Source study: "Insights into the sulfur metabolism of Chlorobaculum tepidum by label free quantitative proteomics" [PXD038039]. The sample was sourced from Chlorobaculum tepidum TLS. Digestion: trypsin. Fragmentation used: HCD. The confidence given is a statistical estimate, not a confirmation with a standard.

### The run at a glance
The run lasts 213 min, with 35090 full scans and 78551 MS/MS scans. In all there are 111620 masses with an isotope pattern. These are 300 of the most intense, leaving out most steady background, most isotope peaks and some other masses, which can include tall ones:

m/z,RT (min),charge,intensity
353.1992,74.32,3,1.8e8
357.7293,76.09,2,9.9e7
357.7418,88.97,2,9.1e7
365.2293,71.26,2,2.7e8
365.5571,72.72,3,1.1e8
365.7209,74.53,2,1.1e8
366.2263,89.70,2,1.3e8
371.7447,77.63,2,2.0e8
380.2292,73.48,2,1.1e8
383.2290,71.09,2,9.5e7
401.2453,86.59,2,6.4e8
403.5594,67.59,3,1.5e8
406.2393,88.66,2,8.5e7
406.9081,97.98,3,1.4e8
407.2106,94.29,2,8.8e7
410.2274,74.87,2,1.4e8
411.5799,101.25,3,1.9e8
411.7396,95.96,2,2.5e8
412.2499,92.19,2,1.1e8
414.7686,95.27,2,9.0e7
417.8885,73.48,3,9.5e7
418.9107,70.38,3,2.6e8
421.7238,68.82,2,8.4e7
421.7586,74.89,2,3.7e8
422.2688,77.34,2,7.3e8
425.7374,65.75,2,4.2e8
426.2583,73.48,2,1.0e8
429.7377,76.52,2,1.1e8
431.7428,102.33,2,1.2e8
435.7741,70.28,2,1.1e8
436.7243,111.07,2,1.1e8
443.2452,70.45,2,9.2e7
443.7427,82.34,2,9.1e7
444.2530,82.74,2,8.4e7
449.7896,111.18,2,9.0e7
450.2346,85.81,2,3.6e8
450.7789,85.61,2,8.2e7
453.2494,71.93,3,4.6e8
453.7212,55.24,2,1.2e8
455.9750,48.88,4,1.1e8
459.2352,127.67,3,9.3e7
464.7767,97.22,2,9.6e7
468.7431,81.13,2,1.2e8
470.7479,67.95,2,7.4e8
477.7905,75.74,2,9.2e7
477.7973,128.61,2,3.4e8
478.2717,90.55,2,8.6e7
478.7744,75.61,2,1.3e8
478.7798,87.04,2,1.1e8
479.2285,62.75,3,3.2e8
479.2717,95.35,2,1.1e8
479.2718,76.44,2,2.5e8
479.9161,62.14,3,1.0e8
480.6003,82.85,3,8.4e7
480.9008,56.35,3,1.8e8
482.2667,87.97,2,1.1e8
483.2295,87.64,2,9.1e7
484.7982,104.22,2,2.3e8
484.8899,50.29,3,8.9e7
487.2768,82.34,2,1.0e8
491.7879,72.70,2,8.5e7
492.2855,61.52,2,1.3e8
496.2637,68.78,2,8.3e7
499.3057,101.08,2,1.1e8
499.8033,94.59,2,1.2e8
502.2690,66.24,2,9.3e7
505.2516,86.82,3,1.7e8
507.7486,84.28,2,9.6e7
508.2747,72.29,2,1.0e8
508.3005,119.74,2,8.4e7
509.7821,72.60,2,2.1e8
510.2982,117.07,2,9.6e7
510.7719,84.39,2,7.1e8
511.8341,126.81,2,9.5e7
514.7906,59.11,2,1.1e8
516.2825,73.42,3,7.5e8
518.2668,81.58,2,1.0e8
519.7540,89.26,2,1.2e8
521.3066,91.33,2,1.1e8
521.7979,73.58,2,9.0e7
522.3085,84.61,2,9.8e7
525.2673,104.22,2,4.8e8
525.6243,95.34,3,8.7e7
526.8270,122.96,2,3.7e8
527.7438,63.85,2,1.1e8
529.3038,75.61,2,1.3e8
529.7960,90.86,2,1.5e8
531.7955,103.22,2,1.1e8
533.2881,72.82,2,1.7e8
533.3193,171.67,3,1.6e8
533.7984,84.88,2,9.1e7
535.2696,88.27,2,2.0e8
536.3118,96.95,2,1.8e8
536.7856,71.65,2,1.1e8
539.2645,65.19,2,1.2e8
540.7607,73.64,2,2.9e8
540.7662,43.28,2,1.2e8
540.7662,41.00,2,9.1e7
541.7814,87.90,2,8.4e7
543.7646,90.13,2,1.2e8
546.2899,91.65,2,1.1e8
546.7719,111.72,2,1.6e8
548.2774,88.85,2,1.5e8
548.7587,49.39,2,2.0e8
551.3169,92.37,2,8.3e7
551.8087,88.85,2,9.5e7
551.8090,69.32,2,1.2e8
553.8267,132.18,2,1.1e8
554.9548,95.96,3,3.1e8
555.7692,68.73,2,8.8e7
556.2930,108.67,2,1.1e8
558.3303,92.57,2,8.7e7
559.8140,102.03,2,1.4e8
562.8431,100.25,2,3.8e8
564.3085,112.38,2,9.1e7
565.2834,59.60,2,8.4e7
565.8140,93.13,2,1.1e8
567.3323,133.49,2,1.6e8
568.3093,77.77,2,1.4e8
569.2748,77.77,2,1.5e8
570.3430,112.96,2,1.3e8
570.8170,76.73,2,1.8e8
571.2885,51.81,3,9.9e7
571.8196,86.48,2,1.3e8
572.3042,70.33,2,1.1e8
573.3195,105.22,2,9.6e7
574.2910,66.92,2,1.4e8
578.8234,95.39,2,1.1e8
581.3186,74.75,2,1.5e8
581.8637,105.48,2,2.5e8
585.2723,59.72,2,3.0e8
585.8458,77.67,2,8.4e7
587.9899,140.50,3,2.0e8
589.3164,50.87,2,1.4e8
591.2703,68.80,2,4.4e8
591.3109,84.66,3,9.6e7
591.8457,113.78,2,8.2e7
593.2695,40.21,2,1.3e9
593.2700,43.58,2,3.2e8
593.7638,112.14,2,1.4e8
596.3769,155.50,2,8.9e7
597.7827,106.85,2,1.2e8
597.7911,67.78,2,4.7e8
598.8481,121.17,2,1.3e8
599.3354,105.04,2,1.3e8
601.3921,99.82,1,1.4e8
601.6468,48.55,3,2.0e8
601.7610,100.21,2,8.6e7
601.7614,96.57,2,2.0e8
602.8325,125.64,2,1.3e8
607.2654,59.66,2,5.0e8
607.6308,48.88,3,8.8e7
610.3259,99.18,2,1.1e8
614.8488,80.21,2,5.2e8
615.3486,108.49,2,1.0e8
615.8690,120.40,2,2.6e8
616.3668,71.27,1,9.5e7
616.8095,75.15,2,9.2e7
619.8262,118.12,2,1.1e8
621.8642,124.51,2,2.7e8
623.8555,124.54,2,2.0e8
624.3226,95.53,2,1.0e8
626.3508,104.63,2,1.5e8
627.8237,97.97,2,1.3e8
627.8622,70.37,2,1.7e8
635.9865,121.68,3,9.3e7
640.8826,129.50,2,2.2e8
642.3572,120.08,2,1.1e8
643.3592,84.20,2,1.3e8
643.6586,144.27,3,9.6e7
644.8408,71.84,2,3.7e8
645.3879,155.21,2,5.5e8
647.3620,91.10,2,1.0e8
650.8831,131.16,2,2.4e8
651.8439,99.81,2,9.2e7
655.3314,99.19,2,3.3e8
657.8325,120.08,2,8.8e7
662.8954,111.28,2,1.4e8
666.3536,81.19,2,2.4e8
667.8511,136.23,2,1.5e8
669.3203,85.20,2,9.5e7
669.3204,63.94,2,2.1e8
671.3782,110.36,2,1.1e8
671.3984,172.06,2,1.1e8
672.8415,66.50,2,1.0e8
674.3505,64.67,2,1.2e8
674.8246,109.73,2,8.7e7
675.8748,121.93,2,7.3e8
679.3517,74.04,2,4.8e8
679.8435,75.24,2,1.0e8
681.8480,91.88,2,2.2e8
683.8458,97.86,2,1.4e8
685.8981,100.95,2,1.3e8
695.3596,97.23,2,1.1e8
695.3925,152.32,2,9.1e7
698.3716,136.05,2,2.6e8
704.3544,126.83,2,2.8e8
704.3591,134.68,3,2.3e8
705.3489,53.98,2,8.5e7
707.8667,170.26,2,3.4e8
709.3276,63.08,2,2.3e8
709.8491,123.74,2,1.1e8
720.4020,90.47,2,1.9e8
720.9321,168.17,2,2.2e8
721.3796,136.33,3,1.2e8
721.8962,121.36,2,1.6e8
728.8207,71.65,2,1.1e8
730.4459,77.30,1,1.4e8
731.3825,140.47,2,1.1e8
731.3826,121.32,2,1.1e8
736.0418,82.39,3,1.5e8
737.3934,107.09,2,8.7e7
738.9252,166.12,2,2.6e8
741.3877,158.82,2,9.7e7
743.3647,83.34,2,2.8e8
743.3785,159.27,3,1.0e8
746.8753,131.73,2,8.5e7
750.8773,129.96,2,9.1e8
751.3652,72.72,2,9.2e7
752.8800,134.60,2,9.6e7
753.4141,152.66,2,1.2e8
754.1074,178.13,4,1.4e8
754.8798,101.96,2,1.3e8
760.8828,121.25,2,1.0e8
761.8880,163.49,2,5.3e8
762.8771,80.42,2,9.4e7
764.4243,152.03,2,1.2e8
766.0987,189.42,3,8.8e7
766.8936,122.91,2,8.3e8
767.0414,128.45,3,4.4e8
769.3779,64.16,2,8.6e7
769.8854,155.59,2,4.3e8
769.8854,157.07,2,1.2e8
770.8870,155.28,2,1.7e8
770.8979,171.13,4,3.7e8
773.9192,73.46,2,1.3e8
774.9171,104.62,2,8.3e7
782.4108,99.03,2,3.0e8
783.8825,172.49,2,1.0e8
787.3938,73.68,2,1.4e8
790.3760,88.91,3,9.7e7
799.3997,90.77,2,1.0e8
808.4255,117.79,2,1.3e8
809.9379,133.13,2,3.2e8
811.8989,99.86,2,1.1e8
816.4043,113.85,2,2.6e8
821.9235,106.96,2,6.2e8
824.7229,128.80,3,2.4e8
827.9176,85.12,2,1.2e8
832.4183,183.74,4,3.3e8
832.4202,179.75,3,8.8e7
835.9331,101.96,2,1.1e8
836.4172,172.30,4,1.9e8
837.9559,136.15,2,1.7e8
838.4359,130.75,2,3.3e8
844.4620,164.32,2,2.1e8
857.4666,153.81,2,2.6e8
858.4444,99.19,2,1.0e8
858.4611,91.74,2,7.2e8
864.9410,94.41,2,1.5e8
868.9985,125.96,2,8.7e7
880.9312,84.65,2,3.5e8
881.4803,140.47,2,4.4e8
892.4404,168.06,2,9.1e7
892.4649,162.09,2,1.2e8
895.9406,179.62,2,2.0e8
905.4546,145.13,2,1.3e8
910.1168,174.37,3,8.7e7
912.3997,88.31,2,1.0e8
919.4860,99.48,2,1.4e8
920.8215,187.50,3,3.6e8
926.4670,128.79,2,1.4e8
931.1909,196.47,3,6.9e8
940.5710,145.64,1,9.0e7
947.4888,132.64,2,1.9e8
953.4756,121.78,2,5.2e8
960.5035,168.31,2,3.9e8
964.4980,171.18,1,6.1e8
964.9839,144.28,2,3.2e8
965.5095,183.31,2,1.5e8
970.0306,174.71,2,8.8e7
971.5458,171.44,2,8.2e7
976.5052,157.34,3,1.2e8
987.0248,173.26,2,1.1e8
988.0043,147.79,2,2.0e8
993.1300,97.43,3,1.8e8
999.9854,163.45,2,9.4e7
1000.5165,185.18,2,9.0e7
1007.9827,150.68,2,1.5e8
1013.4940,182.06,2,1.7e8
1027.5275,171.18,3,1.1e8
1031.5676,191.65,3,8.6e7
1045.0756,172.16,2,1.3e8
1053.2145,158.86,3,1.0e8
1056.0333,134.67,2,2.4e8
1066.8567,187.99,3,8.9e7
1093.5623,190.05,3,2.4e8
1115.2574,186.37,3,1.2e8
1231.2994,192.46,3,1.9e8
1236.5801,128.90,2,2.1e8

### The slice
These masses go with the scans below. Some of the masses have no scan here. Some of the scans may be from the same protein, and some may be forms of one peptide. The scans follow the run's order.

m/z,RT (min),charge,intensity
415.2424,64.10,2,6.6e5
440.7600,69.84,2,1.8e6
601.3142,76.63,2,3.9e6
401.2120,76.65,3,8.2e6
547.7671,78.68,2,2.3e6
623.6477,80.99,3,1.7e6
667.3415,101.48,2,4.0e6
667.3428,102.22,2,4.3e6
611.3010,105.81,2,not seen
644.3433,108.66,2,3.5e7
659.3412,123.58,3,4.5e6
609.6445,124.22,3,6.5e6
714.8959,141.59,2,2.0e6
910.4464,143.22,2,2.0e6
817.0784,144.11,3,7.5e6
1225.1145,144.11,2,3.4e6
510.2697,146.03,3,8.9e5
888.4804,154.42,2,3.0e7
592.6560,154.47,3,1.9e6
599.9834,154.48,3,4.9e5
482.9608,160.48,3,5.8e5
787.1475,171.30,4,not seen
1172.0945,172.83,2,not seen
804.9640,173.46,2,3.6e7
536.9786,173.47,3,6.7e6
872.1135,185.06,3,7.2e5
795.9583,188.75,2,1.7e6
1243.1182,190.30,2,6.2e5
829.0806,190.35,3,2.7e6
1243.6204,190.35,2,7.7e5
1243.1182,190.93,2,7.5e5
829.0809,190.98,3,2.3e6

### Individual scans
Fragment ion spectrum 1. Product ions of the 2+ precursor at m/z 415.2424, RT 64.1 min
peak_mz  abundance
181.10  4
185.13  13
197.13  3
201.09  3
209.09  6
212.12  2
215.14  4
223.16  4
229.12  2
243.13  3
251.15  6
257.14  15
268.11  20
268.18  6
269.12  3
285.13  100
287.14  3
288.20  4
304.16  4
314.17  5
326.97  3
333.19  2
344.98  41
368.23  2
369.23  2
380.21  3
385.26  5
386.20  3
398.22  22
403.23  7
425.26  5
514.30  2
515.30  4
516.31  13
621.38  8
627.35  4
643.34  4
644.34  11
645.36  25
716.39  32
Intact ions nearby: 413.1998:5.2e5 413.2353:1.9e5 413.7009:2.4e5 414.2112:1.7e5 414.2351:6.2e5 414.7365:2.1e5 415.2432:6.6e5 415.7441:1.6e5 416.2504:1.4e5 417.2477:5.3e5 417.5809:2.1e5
Rank 1: IAELVER
ID confidence: 99%
Source protein: Malate dehydrogenase (mdh, P80039)
Ions assigned: y6 716.39 | y5 645.36 | y4 516.31 | b2 185.13 | y3 403.23 | b3 314.17 | y2 304.16 | y5-H2O 627.35 | y2-NH3 287.14 | y3-NH3 386.20

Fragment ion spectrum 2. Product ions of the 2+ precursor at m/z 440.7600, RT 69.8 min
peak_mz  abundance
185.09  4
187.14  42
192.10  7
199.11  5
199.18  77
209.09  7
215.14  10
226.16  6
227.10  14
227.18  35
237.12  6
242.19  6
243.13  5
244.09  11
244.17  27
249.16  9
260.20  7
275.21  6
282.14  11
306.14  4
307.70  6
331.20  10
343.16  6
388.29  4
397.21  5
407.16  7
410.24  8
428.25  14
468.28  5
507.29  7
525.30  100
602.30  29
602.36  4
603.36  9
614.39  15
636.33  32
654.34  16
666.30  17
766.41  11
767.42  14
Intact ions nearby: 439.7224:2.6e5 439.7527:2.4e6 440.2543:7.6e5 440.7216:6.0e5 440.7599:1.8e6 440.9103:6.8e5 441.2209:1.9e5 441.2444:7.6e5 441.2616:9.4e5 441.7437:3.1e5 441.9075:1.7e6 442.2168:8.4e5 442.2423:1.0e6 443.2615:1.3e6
Rank 1: LLEPPSPK
ID confidence: 99%
Source protein: Glycosyl transferase (CT0219, Q8KFV2)
Ions assigned: y5 525.30 | a2 199.18 | b2 227.18 | y6-H2O 636.33 | y2 244.17 | y6 654.34 | y7 767.42 | y4 428.25 | int EP 227.10 | int PPS 282.14 | y3 331.20 | int LE-CO 215.14 | y4-H2O 410.24 | int EP-H2O 209.09 | y5-H2O 507.29 | y2-H2O 226.16 | int EP-CO 199.11 | int LE 243.13 | int PS 185.09

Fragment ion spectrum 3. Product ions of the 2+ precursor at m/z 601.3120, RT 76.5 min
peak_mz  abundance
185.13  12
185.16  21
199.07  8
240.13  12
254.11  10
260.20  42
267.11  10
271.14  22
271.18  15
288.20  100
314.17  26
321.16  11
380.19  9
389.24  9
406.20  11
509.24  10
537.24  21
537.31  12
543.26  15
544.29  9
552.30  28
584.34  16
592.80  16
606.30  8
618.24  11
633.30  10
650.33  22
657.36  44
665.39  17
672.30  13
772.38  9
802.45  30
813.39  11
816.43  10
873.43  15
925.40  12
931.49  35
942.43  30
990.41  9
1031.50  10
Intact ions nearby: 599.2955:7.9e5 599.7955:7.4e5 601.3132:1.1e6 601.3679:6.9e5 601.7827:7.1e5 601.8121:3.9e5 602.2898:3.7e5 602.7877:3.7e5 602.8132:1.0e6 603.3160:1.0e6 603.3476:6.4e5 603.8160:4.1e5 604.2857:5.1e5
Rank 1: NGVEHIYEIK
ID confidence: 99%
Source protein: Malate dehydrogenase (mdh, P80039)
Ions assigned: y2 260.20 | y7 931.49 | b8 942.43 | y6 802.45 | y4 552.30 | b3 271.14 | b6 650.33 | b5 537.24 | y5 665.39 | precursor-NH3 2+ 592.80 | int EHIY 543.26 | b8-NH3 925.40 | b7 813.39 | int IYE 406.20 | int EH 267.11 | b6-NH3 633.30 | b3-NH3 254.11 | a5 509.24 | y9 2+ 544.29 | int EHI 380.19 | y3 389.24

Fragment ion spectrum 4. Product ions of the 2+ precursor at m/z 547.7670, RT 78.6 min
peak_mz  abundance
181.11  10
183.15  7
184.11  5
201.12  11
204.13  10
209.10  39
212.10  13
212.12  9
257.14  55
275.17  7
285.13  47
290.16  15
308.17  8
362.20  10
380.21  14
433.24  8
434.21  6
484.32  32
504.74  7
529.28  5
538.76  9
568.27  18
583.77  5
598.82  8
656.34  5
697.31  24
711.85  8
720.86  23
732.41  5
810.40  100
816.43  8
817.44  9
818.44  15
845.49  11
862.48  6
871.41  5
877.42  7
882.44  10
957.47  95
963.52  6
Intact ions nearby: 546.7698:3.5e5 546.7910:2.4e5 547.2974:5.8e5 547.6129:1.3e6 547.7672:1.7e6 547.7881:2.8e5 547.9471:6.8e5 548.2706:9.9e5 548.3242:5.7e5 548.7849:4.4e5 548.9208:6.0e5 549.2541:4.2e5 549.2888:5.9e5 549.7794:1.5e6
Rank 1: HFLETYER
ID confidence: 99%
Source protein: Glycosyl transferase (CT0219, Q8KFV2)
Ions assigned: y6 810.40 | y7 957.47 | a2 257.14 | b2 285.13 | y5 697.31 | y4 568.27 | b3-H2O 380.21 | precursor-H2O 2+ 538.76

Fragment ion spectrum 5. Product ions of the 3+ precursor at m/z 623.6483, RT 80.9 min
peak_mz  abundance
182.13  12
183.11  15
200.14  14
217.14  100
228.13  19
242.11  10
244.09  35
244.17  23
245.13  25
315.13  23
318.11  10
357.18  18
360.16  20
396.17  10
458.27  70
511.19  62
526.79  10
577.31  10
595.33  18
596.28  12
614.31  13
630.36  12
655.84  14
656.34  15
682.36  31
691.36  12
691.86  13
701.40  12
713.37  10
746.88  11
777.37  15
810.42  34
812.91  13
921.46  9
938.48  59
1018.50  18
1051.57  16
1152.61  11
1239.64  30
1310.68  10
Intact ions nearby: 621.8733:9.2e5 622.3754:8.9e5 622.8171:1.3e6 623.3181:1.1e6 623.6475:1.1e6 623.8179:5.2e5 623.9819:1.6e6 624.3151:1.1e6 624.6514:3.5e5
Rank 1: MLDQAASTIQQSHPSVR
ID confidence: 99%
Source protein: Glycosyl transferase (CT0219, Q8KFV2)
Ions assigned: a2 217.14 | y4 458.27 | y8 938.48 | int DQ 244.09 | y7 810.42 | y6 682.36 | y11 1239.64 | b2 245.13 | int DQA 315.13 | b3 360.16 | y5 595.33 | int LDQ 357.18 | y9 1051.57 | y12 2+ isotope 656.34 | y12 2+ 655.84 | y15 2+ 812.91 | y13 2+ isotope 691.86 | y13 2+ 691.36 | y10 1152.61 | y14-NH3 2+ 746.88 | y12 1310.68 | y8-NH3 921.46

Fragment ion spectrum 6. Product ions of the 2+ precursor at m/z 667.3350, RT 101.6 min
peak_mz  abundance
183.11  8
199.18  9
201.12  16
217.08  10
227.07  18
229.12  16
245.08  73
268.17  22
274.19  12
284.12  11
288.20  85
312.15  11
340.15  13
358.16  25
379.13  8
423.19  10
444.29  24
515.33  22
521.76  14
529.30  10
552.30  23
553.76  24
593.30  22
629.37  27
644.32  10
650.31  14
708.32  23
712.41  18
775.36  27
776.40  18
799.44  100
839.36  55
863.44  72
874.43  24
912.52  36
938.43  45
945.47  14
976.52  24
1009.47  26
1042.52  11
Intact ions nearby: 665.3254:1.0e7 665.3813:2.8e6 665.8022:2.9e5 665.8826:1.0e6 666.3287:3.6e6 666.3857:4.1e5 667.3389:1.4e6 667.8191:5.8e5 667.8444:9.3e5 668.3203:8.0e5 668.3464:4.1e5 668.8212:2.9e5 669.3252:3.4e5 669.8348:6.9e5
Rank 1: EDLLSM(+15.99)NAGIVR
ID confidence: 90%
Source protein: Malate dehydrogenase (mdh, P80039)
Ions assigned: y8-CH4SO 799.44 | b2 245.08 | y8 863.44 | y9-CH4SO 912.52 | y6 629.37 | b3 358.16 | y9 976.52 | y4 444.29 | y5 515.33 | b2-H2O 227.07 | y7 776.40 | y7-CH4SO 712.41 | b3-H2O 340.15 | y2 274.19 | a2 217.08

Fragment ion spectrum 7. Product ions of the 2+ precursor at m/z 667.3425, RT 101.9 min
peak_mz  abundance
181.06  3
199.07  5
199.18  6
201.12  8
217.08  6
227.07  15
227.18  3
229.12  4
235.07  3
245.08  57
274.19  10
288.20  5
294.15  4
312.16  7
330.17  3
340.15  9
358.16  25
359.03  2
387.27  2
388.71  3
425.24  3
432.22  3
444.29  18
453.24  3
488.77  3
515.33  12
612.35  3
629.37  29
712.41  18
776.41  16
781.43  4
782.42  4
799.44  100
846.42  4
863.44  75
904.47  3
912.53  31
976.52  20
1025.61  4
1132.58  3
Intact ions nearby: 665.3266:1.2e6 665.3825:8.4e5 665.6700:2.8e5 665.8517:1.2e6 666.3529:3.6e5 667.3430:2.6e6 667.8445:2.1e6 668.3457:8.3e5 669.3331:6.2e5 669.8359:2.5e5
Same precursor as scan 6 and at about the same time. Recurring here: scan 6's b3, y2, y4, y5, y6, y7, y8 and y9.
Rank 1: EDLLSM(+15.99)NAGIVR
ID confidence: 99%
Source protein: Malate dehydrogenase (mdh, P80039)
Ions assigned: y8-CH4SO 799.44 | y8 863.44 | b2 245.08 | y9-CH4SO 912.53 | y6 629.37 | b3 358.16 | y9 976.52 | y4 444.29 | y7-CH4SO 712.41 | y7 776.41 | b2-H2O 227.07 | y5 515.33 | y2 274.19 | b3-H2O 340.15 | int LS 201.12 | int LL-CO 199.18 | a2 217.08 | int DL 229.12 | y10-CH4SO 1025.61 | y8-NH3 846.42 | a3 330.17 | y8 2+ 432.22 | y7 2+ 388.71 | y9 2+ 488.77 | int SM(+15.99) 235.07 | b4-H2O 453.24 | y6-NH3 612.35 | int LL 227.18 | y3 387.27

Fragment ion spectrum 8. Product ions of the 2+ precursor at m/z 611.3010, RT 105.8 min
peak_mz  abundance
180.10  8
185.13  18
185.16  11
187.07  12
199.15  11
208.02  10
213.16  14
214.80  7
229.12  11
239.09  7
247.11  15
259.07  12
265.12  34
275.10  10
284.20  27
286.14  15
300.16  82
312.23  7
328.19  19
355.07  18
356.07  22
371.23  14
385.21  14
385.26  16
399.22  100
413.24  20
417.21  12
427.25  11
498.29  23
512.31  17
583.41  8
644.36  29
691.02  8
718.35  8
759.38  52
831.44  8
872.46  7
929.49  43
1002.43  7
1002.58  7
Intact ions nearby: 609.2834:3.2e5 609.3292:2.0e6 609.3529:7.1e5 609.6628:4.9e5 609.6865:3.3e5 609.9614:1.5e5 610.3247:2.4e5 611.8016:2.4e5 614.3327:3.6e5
Rank 1: EYGIDMQPLR
ID confidence: 99%
Source protein: Glycosyl transferase (CT0219, Q8KFV2)
Ions assigned: y6 759.38 | y8 929.49 | a2 265.12 | y5 644.36 | y3 385.26 | int GID 286.14 | b2-H2O 275.10 | y7 872.46

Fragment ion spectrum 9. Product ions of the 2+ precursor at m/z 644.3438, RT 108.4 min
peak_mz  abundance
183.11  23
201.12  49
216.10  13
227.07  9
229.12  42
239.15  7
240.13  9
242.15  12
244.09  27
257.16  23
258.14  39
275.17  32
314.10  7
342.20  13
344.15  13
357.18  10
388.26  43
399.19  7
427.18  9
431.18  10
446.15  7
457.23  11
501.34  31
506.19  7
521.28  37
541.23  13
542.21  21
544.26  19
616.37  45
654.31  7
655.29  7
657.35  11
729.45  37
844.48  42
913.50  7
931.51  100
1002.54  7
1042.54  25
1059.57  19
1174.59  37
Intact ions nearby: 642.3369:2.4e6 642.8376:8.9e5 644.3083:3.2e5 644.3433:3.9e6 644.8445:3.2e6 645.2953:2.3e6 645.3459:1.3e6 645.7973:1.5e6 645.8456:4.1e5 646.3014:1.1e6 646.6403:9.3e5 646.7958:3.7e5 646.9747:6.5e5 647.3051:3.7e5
Rank 1: LDQSDLDLLQK
ID confidence: 99%
Source protein: Malate dehydrogenase (mdh, P80039)
Ions assigned: y8 931.51 | a2 201.12 | y5 616.37 | y3 388.26 | y7 844.48 | b2 229.12 | y2-NH3 258.14 | y6 729.45 | y9-H2O 2+ 521.28 | y10 1174.59 | y2 275.17 | y4 501.34 | int DQ 244.09 | y9-NH3 1042.54 | y2-H2O 257.16 | b5-NH3 542.21 | y9 1059.57 | int LDL 342.20 | int DLD 344.15 | int QS 216.10 | b5-H2O 541.23 | int LQ 242.15 | int DLDL 457.23 | b3 357.18 | int SDLD 431.18 | b4-NH3 427.18 | y8-H2O 913.50 | b6-NH3 655.29 | b6-H2O 654.31 | int DQSD 446.15

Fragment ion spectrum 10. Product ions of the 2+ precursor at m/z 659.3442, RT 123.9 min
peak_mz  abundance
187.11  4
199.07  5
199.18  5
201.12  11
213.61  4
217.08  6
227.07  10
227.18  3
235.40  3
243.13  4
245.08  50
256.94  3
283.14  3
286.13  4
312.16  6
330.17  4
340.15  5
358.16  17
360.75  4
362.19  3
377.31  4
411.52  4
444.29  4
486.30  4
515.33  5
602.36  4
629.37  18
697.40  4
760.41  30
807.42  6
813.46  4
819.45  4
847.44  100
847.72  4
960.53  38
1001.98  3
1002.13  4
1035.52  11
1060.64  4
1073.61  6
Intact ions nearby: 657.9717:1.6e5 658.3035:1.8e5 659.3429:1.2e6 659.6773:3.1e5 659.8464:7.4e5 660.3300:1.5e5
Compared with scan 6, this peptide measures about 15.98 Da lighter. Recurring here: that scan's b2, b3, y4, y5 and y6. Moved by the same mass: that scan's y7 to 760.41, y8 to 847.44, y9 to 960.53.
Rank 1: EDLLSMNAGIVR
ID confidence: 99%
Source protein: Malate dehydrogenase (mdh, P80039)
Ions assigned: y8 847.44 | b2 245.08 | y9 960.53 | y7 760.41 | y6 629.37 | b3 358.16 | int LS 201.12 | b2-H2O 227.07 | y10 1073.61 | a2 217.08 | y5 515.33 | int LL-CO 199.18 | b3-H2O 340.15 | a3 330.17 | y4 444.29 | int LL 227.18

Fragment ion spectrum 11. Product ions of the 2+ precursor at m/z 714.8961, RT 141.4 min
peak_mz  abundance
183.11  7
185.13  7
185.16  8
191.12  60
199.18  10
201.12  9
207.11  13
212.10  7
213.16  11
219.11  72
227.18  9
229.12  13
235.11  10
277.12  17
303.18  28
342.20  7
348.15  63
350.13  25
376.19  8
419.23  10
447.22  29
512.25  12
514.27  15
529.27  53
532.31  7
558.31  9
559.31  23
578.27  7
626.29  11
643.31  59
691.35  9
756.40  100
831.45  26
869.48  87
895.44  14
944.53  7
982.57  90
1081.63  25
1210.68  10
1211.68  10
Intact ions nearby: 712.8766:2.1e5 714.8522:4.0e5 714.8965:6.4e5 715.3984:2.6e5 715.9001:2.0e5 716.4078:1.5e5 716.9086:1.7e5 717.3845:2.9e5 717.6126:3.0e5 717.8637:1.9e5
Rank 1: AFEVLILNPEQR
ID confidence: 99%
Source protein: Glycosyl transferase (CT0219, Q8KFV2)
Ions assigned: y6 756.40 | y8 982.57 | y7 869.48 | b2 219.11 | b3 348.15 | a2 191.12 | y5 643.31 | y4 529.27 | b4 447.22 | y2 303.18 | y9 1081.63 | int FE 277.12 | int EV 229.12 | y4-NH3 512.25 | y5-NH3 626.29 | int VL 213.16 | a4 419.23 | y10 isotope 1211.68 | int LI-CO 199.18 | y10 1210.68 | int EV-CO 201.12 | int LI 227.18 | int VL-CO 185.16 | int FEV 376.19 | y9-H2O 2+ 532.31 | int EVL 342.20 | int NP 212.10

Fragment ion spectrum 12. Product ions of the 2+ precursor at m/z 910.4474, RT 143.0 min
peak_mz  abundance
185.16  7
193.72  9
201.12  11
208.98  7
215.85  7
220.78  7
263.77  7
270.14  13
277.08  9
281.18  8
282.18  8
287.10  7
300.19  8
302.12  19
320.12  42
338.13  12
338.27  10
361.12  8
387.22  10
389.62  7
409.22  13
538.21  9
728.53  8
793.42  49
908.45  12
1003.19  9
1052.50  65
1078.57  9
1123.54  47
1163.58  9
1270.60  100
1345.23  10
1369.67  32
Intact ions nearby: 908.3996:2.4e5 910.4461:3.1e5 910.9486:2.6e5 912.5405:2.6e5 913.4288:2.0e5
Rank 1: YSSLVFAGSDALAEYAR
ID confidence: 99%
Source protein: Glycosyl transferase (CT0219, Q8KFV2)
Ions assigned: y12 1270.60 | y10 1052.50 | y7 793.42 | y11 1123.54 | b3-H2O 320.12 | y13 1369.67 | y3 409.22 | b3 338.13 | y8 908.45 | int SL 201.12 | int SSLV 387.22 | int SLV 300.19 | int SLV-H2O 282.18

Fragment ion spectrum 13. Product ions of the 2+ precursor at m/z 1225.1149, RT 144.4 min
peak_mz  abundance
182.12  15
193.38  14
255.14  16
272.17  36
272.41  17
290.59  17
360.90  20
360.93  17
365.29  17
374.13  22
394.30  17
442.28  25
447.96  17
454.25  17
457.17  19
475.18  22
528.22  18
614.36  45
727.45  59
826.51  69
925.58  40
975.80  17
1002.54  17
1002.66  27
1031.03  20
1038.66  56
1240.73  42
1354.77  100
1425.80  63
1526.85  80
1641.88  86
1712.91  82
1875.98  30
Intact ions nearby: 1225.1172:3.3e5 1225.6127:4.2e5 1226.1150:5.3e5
Rank 1: VTGSNDYADTANSDIVVITAGLPR
ID confidence: 99%
Source protein: Malate dehydrogenase (mdh, P80039)
Ions assigned: y13 1354.77 | y16 1641.88 | y17 1712.91 | y15 1526.85 | y8 826.51 | y14 1425.80 | y7 727.45 | y10 1038.66 | y6 614.36 | y12 1240.73 | y9 925.58 | y2 272.17 | y18 1875.98 | y4 442.28 | int GSND 374.13 | y2-NH3 255.14

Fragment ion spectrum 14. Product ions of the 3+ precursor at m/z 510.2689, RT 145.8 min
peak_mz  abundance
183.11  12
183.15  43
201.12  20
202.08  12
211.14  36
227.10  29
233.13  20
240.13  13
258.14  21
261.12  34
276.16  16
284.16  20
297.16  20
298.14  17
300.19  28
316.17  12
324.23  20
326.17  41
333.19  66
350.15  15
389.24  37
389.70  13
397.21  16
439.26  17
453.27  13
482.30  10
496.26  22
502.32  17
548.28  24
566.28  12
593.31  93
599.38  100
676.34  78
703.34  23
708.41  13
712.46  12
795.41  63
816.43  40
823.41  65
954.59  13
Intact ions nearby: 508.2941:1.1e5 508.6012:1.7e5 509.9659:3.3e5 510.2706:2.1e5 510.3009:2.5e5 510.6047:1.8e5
Rank 1: YRVEQFLPYWK
ID confidence: 99%
Source protein: Glycosyl transferase (CT0219, Q8KFV2)
Ions assigned: y4 593.31 | b5 676.34 | y2 333.19 | b6 823.41 | a6 795.41 | b4 548.28 | y3 496.26 | y4 2+ 297.16 | y2-NH3 316.17
Probable second peptide in the scan: ISNMKELLPILEK, 3+, precursor 509.97. Ions: b2 201.12 | y2 276.16 | y3 389.24 | y4 502.32 | y5 599.38 | b6 703.34 | y6 712.46 | b7 816.43 | y8 954.59

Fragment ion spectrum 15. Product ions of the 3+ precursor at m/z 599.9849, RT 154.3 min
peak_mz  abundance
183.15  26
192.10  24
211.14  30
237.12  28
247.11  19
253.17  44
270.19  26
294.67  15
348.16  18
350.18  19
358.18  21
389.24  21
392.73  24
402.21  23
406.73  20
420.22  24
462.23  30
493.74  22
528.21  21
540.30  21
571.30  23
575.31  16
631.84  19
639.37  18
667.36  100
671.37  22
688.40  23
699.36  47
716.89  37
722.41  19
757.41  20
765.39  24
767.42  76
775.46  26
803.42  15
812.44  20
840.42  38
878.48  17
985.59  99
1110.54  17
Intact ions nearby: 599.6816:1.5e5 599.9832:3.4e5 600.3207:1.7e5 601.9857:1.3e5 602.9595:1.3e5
Rank 1: none found

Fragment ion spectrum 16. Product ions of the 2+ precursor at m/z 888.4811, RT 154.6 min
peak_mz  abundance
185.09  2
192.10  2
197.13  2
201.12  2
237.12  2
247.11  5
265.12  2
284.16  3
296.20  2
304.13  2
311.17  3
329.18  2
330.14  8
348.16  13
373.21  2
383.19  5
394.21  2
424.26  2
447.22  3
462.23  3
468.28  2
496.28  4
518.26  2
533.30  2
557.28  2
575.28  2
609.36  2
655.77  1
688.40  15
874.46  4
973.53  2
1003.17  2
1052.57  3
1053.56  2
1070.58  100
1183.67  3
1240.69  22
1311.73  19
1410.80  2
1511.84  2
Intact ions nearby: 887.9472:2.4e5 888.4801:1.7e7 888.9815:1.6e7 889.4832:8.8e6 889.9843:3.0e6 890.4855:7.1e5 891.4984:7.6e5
Rank 1: YTTVAGIPVADLISAER
ID confidence: 99%
Source protein: Malate dehydrogenase (mdh, P80039)
Ions assigned: y10 1070.58 | y12 1240.69 | y13 1311.73 | y6 688.40 | b3-H2O 348.16 | int PVAD 383.19 | b2-H2O 247.11 | y8 874.46 | int PVADL 496.28 | y4 462.23 | b4-H2O 447.22 | y11 1183.67 | y10-H2O 1052.57 | a2 237.12 | y10-NH3 1053.56 | b2 265.12 | y14 1410.80 | int PV 197.13 | y15 1511.84 | int TV 201.12 | b5-H2O 518.26 | b10 973.53 | int PVADLI 609.36 | int TTVA 373.21 | b6-H2O 575.28 | int TVAG 329.18

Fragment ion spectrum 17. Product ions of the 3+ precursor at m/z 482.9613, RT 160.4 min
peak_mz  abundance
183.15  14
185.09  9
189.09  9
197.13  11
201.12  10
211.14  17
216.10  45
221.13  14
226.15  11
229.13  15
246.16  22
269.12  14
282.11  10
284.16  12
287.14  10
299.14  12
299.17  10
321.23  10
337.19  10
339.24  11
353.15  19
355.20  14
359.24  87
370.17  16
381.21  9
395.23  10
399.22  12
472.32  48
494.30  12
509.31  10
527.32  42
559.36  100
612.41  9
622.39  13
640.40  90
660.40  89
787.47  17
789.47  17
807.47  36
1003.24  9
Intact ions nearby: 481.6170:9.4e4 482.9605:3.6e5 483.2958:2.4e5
Rank 1: KPLSTIFTSIIAR
ID confidence: 99%
Source protein: Glycosyl transferase (CT0219, Q8KFV2)
Ions assigned: y5 559.36 | b6 640.40 | y6 660.40 | y3 359.24 | y4 472.32 | b5 527.32 | y7 807.47 | y2 246.16 | y7-H2O 789.47 | b7 787.47 | int PL 211.14 | y2-NH3 229.13 | int PL-CO 183.15 | b6-H2O 622.39 | int PLST 399.22 | b3 339.24 | b2 226.15 | b3-H2O 321.23 | y7-H2O 2+ 395.23 | int LS 201.12 | b5-H2O 509.31 | int ST 189.09 | a6 612.41

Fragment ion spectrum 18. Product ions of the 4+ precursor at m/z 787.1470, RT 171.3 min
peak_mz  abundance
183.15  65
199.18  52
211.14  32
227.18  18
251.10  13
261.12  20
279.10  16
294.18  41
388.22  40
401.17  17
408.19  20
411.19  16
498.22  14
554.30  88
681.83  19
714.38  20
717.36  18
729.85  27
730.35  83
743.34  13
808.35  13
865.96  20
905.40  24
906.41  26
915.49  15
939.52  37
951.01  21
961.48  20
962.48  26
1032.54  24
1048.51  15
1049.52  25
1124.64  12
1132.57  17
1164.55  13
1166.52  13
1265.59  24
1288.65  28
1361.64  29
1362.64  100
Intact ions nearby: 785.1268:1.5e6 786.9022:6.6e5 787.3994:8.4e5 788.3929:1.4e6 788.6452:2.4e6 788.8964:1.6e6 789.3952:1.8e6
Rank 1: LIYDYDDALYAVESYLNGKPKPTQPGSK
ID confidence: 90%
Source protein: Glycosyl transferase (CT0219, Q8KFV2)
Ions assigned: a2 199.18 | y4 388.22 | y9 939.52 | y19 2+ 1032.54 | y18 2+ 951.01 | y16 2+ 865.96 | y7 714.38 | b2 227.18 | y17 2+ 915.49 | y11 1124.64

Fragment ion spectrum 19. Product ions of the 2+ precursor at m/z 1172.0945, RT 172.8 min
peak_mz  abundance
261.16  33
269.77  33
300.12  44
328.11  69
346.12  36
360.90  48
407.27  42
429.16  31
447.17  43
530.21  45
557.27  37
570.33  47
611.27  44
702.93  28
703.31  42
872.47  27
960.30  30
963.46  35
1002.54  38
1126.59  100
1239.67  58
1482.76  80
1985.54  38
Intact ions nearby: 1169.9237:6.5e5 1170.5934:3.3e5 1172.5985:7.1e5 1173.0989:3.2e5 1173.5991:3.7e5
Rank 1: TTDETVTIGWIGNTGNLYFLK
ID confidence: 90%
Source protein: Glycosyl transferase (CT0219, Q8KFV2)
Ions assigned: y10 1126.59 | y13 1482.76 | int TDE-H2O 328.11 | y11 1239.67 | y4 570.33 | b5-H2O 530.21 | b3-H2O 300.12 | b4 447.17 | y3 407.27 | int TDE 346.12 | int FL 261.16 | b4-H2O 429.16

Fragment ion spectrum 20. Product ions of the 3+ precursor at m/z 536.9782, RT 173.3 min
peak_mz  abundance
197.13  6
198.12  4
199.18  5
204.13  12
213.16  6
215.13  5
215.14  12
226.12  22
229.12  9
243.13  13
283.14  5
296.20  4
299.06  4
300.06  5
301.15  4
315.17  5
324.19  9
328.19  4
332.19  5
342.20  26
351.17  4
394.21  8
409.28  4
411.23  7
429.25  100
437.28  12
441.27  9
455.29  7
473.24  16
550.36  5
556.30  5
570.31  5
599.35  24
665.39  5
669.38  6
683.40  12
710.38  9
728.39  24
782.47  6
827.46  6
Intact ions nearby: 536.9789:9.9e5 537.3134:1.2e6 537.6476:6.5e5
Rank 1: ELVLLDVVEGIPQGK
ID confidence: 99%
Source protein: Malate dehydrogenase (mdh, P80039)
Ions assigned: y4 429.25 | b3 342.20 | y7 728.39 | y6 599.35 | int PQ 226.12 | b2 243.13 | b6 683.40 | b4-H2O 437.28 | a2 215.14 | y2 204.13 | int LD 229.12 | int VLLD 441.27 | b3-H2O 324.19 | y7-H2O 710.38 | y4-H2O 411.23 | b4 455.29 | y8 827.46 | b7 782.47 | int LV 213.16 | y3 332.19 | y4 2+ 215.13 | y3-NH3 315.17 | int PQG 283.14 | b5-H2O 550.36 | b6-H2O 665.39 | int PQ-CO 198.12 | int LDV 328.19

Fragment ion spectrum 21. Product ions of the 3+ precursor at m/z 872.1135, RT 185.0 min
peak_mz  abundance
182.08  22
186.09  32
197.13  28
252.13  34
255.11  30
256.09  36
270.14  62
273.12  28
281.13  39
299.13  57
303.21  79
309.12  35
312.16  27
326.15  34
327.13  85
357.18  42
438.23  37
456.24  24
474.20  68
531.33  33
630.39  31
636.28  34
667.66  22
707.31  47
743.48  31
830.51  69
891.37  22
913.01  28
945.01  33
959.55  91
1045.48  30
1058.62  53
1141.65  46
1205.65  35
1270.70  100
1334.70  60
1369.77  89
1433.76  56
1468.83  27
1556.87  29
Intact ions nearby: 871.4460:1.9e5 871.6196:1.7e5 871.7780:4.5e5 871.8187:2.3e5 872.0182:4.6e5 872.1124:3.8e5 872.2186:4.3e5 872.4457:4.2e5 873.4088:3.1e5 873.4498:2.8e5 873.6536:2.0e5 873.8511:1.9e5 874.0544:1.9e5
Rank 1: QGSAFYAPATSVVEM(+15.99)VESIVLDRK selected as M+1
ID confidence: 99%
Source protein: Malate dehydrogenase (mdh, P80039)
Ions assigned: y11-CH4SO 1270.70 | y8 959.55 | y12-CH4SO 1369.77 | b4-NH3 327.13 | y2 303.21 | y7 830.51 | b5-NH3 474.20 | int PAT 270.14 | y11 1334.70 | y12 1433.76 | y9 1058.62 | b7-H2O 707.31 | y10-CH4SO 1141.65 | int PATS 357.18 | b3-NH3 256.09 | y10 1205.65 | int PAT-H2O 252.13 | b4-H2O 326.15 | b6-H2O 636.28 | y4 531.33 | y17 2+ 945.01 | b2 186.09 | y6 743.48 | y5 630.39 | b3-H2O 255.11 | b3 273.12 | y17-CH4SO 2+ 913.01 | y13-CH4SO 1468.83 | int PATSV 456.24

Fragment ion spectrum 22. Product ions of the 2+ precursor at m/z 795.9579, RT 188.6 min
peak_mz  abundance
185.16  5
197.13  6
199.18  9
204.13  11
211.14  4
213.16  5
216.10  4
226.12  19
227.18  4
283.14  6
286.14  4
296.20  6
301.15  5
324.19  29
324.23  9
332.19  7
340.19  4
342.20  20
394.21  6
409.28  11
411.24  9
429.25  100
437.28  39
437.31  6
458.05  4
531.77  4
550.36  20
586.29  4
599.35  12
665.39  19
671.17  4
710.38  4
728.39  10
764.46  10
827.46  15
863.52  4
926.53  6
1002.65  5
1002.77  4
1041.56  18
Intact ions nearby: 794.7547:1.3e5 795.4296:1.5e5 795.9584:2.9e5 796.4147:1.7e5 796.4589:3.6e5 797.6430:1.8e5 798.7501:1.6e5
Against scan 20, the neutral mass is about 18.01 Da lighter. The peaks in common include that scan's y2, y3, y4, y6, y7 and y8. Moved by the same mass: scan 20's b3 to 324.19, b4 to 437.28, b6 to 665.39, b7 to 764.46.
Rank 1: (-18.01)-ELVLLDVVEGIPQGK
ID confidence: 75%
Also possible: none of these (confidence 25%)
Source protein: Malate dehydrogenase (mdh, P80039), if the peptide is right
Ions assigned: y4 429.25 | b4 437.28 | b3 324.19 | int LLD 342.20 | b5 550.36 | int PQ 226.12 | b6 665.39 | y10 1041.56 | y8 827.46 | y6 599.35 | a4 409.28 | y2 204.13 | b7 764.46 | y7 728.39 | y4-H2O 411.24 | int LL-CO 199.18 | y3 332.19 | a2 197.13 | a3 296.20 | int PQG 283.14 | y9 926.53 | int LV 213.16 | int LV-CO 185.16 | int IP 211.14 | y7-H2O 710.38 | int VEG 286.14 | b8 863.52 | int LL 227.18

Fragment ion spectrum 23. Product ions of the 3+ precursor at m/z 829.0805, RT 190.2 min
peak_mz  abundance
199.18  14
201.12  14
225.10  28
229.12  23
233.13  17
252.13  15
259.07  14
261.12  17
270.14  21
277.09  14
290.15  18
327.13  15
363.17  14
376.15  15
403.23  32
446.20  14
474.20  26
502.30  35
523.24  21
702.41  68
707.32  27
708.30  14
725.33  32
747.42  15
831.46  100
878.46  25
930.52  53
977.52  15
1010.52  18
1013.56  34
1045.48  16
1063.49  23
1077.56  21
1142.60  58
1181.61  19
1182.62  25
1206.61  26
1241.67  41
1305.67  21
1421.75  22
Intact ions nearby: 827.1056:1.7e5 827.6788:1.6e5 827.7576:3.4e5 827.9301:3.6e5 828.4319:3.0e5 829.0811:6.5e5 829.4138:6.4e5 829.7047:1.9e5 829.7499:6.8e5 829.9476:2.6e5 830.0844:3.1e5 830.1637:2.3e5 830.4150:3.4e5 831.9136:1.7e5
Rank 1: QGSAFYAPATSVVEM(+15.99)VESIVLDR
ID confidence: 90%
Source protein: Malate dehydrogenase (mdh, P80039)
Ions assigned: y7 831.46 | y6 702.41 | y10-CH4SO 1142.60 | y8 930.52 | y11-CH4SO 1241.67 | y4 502.30 | y9-CH4SO 1013.56 | y3 403.23 | b7 725.33 | b7-H2O 707.32 | b5-NH3 474.20 | y10 1206.61 | int VE 229.12 | b11-H2O 1063.49 | int PAT 270.14 | y9 1077.56 | y11 1305.67 | y2 290.15 | int VEM(+15.99) 376.15 | int PAT-H2O 252.13 | b4-NH3 327.13 | int GSAF 363.17 | int EM(+15.99)-H2O 259.07 | int EM(+15.99) 277.09 | int SI 201.12 | b7-NH3 708.30

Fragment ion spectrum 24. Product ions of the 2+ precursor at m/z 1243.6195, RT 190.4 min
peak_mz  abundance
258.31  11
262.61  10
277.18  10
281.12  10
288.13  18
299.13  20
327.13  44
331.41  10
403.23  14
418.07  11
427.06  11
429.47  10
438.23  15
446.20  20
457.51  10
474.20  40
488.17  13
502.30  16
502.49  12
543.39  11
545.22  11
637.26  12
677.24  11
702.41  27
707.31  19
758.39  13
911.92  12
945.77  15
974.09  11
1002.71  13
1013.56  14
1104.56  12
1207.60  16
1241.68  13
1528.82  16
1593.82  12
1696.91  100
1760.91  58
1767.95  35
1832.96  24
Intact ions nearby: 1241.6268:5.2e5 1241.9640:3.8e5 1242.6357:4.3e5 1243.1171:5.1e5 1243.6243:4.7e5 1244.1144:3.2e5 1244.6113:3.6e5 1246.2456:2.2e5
Rank 1: QGSAFYAPATSVVEM(+15.99)VESIVLDR selected as M+1
ID confidence: 60%
Also possible: none of these (confidence 40%)
Source protein: Malate dehydrogenase (mdh, P80039), if the peptide is right
Ions assigned: y16-CH4SO 1696.91 | y16 1760.91 | b4-NH3 327.13 | b5-NH3 474.20 | y17-CH4SO 1767.95 | y6 702.41 | b7-H2O 707.31 | y14-CH4SO 1528.82 | y4 502.30 | y3 403.23 | y9-CH4SO 1013.56 | y11-CH4SO 1241.68 | b6-NH3 637.26

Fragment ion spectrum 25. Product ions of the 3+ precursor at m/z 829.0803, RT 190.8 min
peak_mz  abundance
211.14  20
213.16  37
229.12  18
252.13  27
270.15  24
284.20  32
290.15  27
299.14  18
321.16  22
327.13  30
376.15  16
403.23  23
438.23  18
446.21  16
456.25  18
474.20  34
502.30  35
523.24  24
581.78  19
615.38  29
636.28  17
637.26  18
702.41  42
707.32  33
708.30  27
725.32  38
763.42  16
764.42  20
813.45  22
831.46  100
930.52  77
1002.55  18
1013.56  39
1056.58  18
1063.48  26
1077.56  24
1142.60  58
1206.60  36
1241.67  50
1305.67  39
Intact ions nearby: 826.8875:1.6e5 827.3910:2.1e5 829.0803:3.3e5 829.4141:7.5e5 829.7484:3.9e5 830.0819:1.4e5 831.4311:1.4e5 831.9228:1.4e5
The same precursor as scan 23. Shared peaks include that scan's y3, y4, y6, y7, y8, y9, y10 and y11.
Rank 1: QGSAFYAPATSVVEM(+15.99)VESIVLDR
ID confidence: 99%
Source protein: Malate dehydrogenase (mdh, P80039)
Ions assigned: y7 831.46 | y8 930.52 | y10-CH4SO 1142.60 | y11-CH4SO 1241.67 | y6 702.41 | y11 1305.67 | y9-CH4SO 1013.56 | b7 725.32 | int IV 213.16 | y10 1206.60 | y4 502.30 | b5-NH3 474.20 | b7-H2O 707.32 | b4-NH3 327.13 | y5 615.38 | y2 290.15 | b7-NH3 708.30 | int PAT-H2O 252.13 | b11-H2O 1063.48 | int PAT 270.15 | y9 1077.56 | y3 403.23 | y7-H2O 813.45 | int VE 229.12 | int PATSV 456.25 | b6-NH3 637.26 | b6-H2O 636.28 | int VEM(+15.99) 376.15

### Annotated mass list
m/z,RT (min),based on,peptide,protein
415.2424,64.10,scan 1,IAELVER,mdh
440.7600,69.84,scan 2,LLEPPSPK,Glycosyl transferase (Q8KFV2)
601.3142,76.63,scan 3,NGVEHIYEIK,mdh
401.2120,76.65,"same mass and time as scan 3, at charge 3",NGVEHIYEIK,mdh
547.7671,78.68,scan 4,HFLETYER,Glycosyl transferase (Q8KFV2)
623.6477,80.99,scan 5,MLDQAASTIQQSHPSVR,Glycosyl transferase (Q8KFV2)
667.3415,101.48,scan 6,EDLLSM(+15.99)NAGIVR,mdh
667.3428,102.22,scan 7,EDLLSM(+15.99)NAGIVR,mdh
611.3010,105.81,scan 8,EYGIDMQPLR,Glycosyl transferase (Q8KFV2)
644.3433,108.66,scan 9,LDQSDLDLLQK,mdh
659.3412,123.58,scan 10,EDLLSMNAGIVR,mdh
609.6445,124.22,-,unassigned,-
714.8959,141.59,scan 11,AFEVLILNPEQR,Glycosyl transferase (Q8KFV2)
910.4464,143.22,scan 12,YSSLVFAGSDALAEYAR,Glycosyl transferase (Q8KFV2)
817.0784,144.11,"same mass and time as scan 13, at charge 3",VTGSNDYADTANSDIVVITAGLPR,mdh
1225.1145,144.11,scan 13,VTGSNDYADTANSDIVVITAGLPR,mdh
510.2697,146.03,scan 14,YRVEQFLPYWK,Glycosyl transferase (Q8KFV2)
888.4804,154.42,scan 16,YTTVAGIPVADLISAER,mdh
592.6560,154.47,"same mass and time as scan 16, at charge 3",YTTVAGIPVADLISAER,mdh
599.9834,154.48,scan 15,unassigned,-
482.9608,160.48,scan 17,KPLSTIFTSIIAR,Glycosyl transferase (Q8KFV2)
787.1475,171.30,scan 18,LIYDYDDALYAVESYLNGKPKPTQPGSK,Glycosyl transferase (Q8KFV2)
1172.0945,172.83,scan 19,TTDETVTIGWIGNTGNLYFLK,Glycosyl transferase (Q8KFV2)
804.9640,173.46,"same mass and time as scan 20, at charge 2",ELVLLDVVEGIPQGK,mdh
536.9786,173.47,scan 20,ELVLLDVVEGIPQGK,mdh
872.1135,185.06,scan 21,QGSAFYAPATSVVEM(+15.99)VESIVLDRK selected as M+1,mdh
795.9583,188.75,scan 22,(-18.01)-ELVLLDVVEGIPQGK (uncertain),"mdh, if the peptide is right"
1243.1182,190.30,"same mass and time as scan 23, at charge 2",QGSAFYAPATSVVEM(+15.99)VESIVLDR,mdh
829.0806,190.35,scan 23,QGSAFYAPATSVVEM(+15.99)VESIVLDR,mdh
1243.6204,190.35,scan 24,QGSAFYAPATSVVEM(+15.99)VESIVLDR selected as M+1 (uncertain),"mdh, if the peptide is right"
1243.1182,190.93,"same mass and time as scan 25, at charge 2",QGSAFYAPATSVVEM(+15.99)VESIVLDR,mdh
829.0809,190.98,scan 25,QGSAFYAPATSVVEM(+15.99)VESIVLDR,mdh

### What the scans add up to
- Scans 1, 3, 6, 7, 9, 10, 13, 16, 20, 21, 23 and 25: 9 peptides of Malate dehydrogenase (mdh, P80039). These scans cover residues 27-41, 58-81, 88-99, 184-207, 221-244 and 273-293 of its 310 residues. Scans 22 and 24 may belong here too.
- Scans 2, 4, 5, 8, 11, 12, 14, 17, 18 and 19: 10 peptides of Glycosyl transferase (CT0219, Q8KFV2). These scans cover residues 28-48, 75-87, 91-118, 130-146, 163-208, 302-313 and 323-330 of its 354 residues.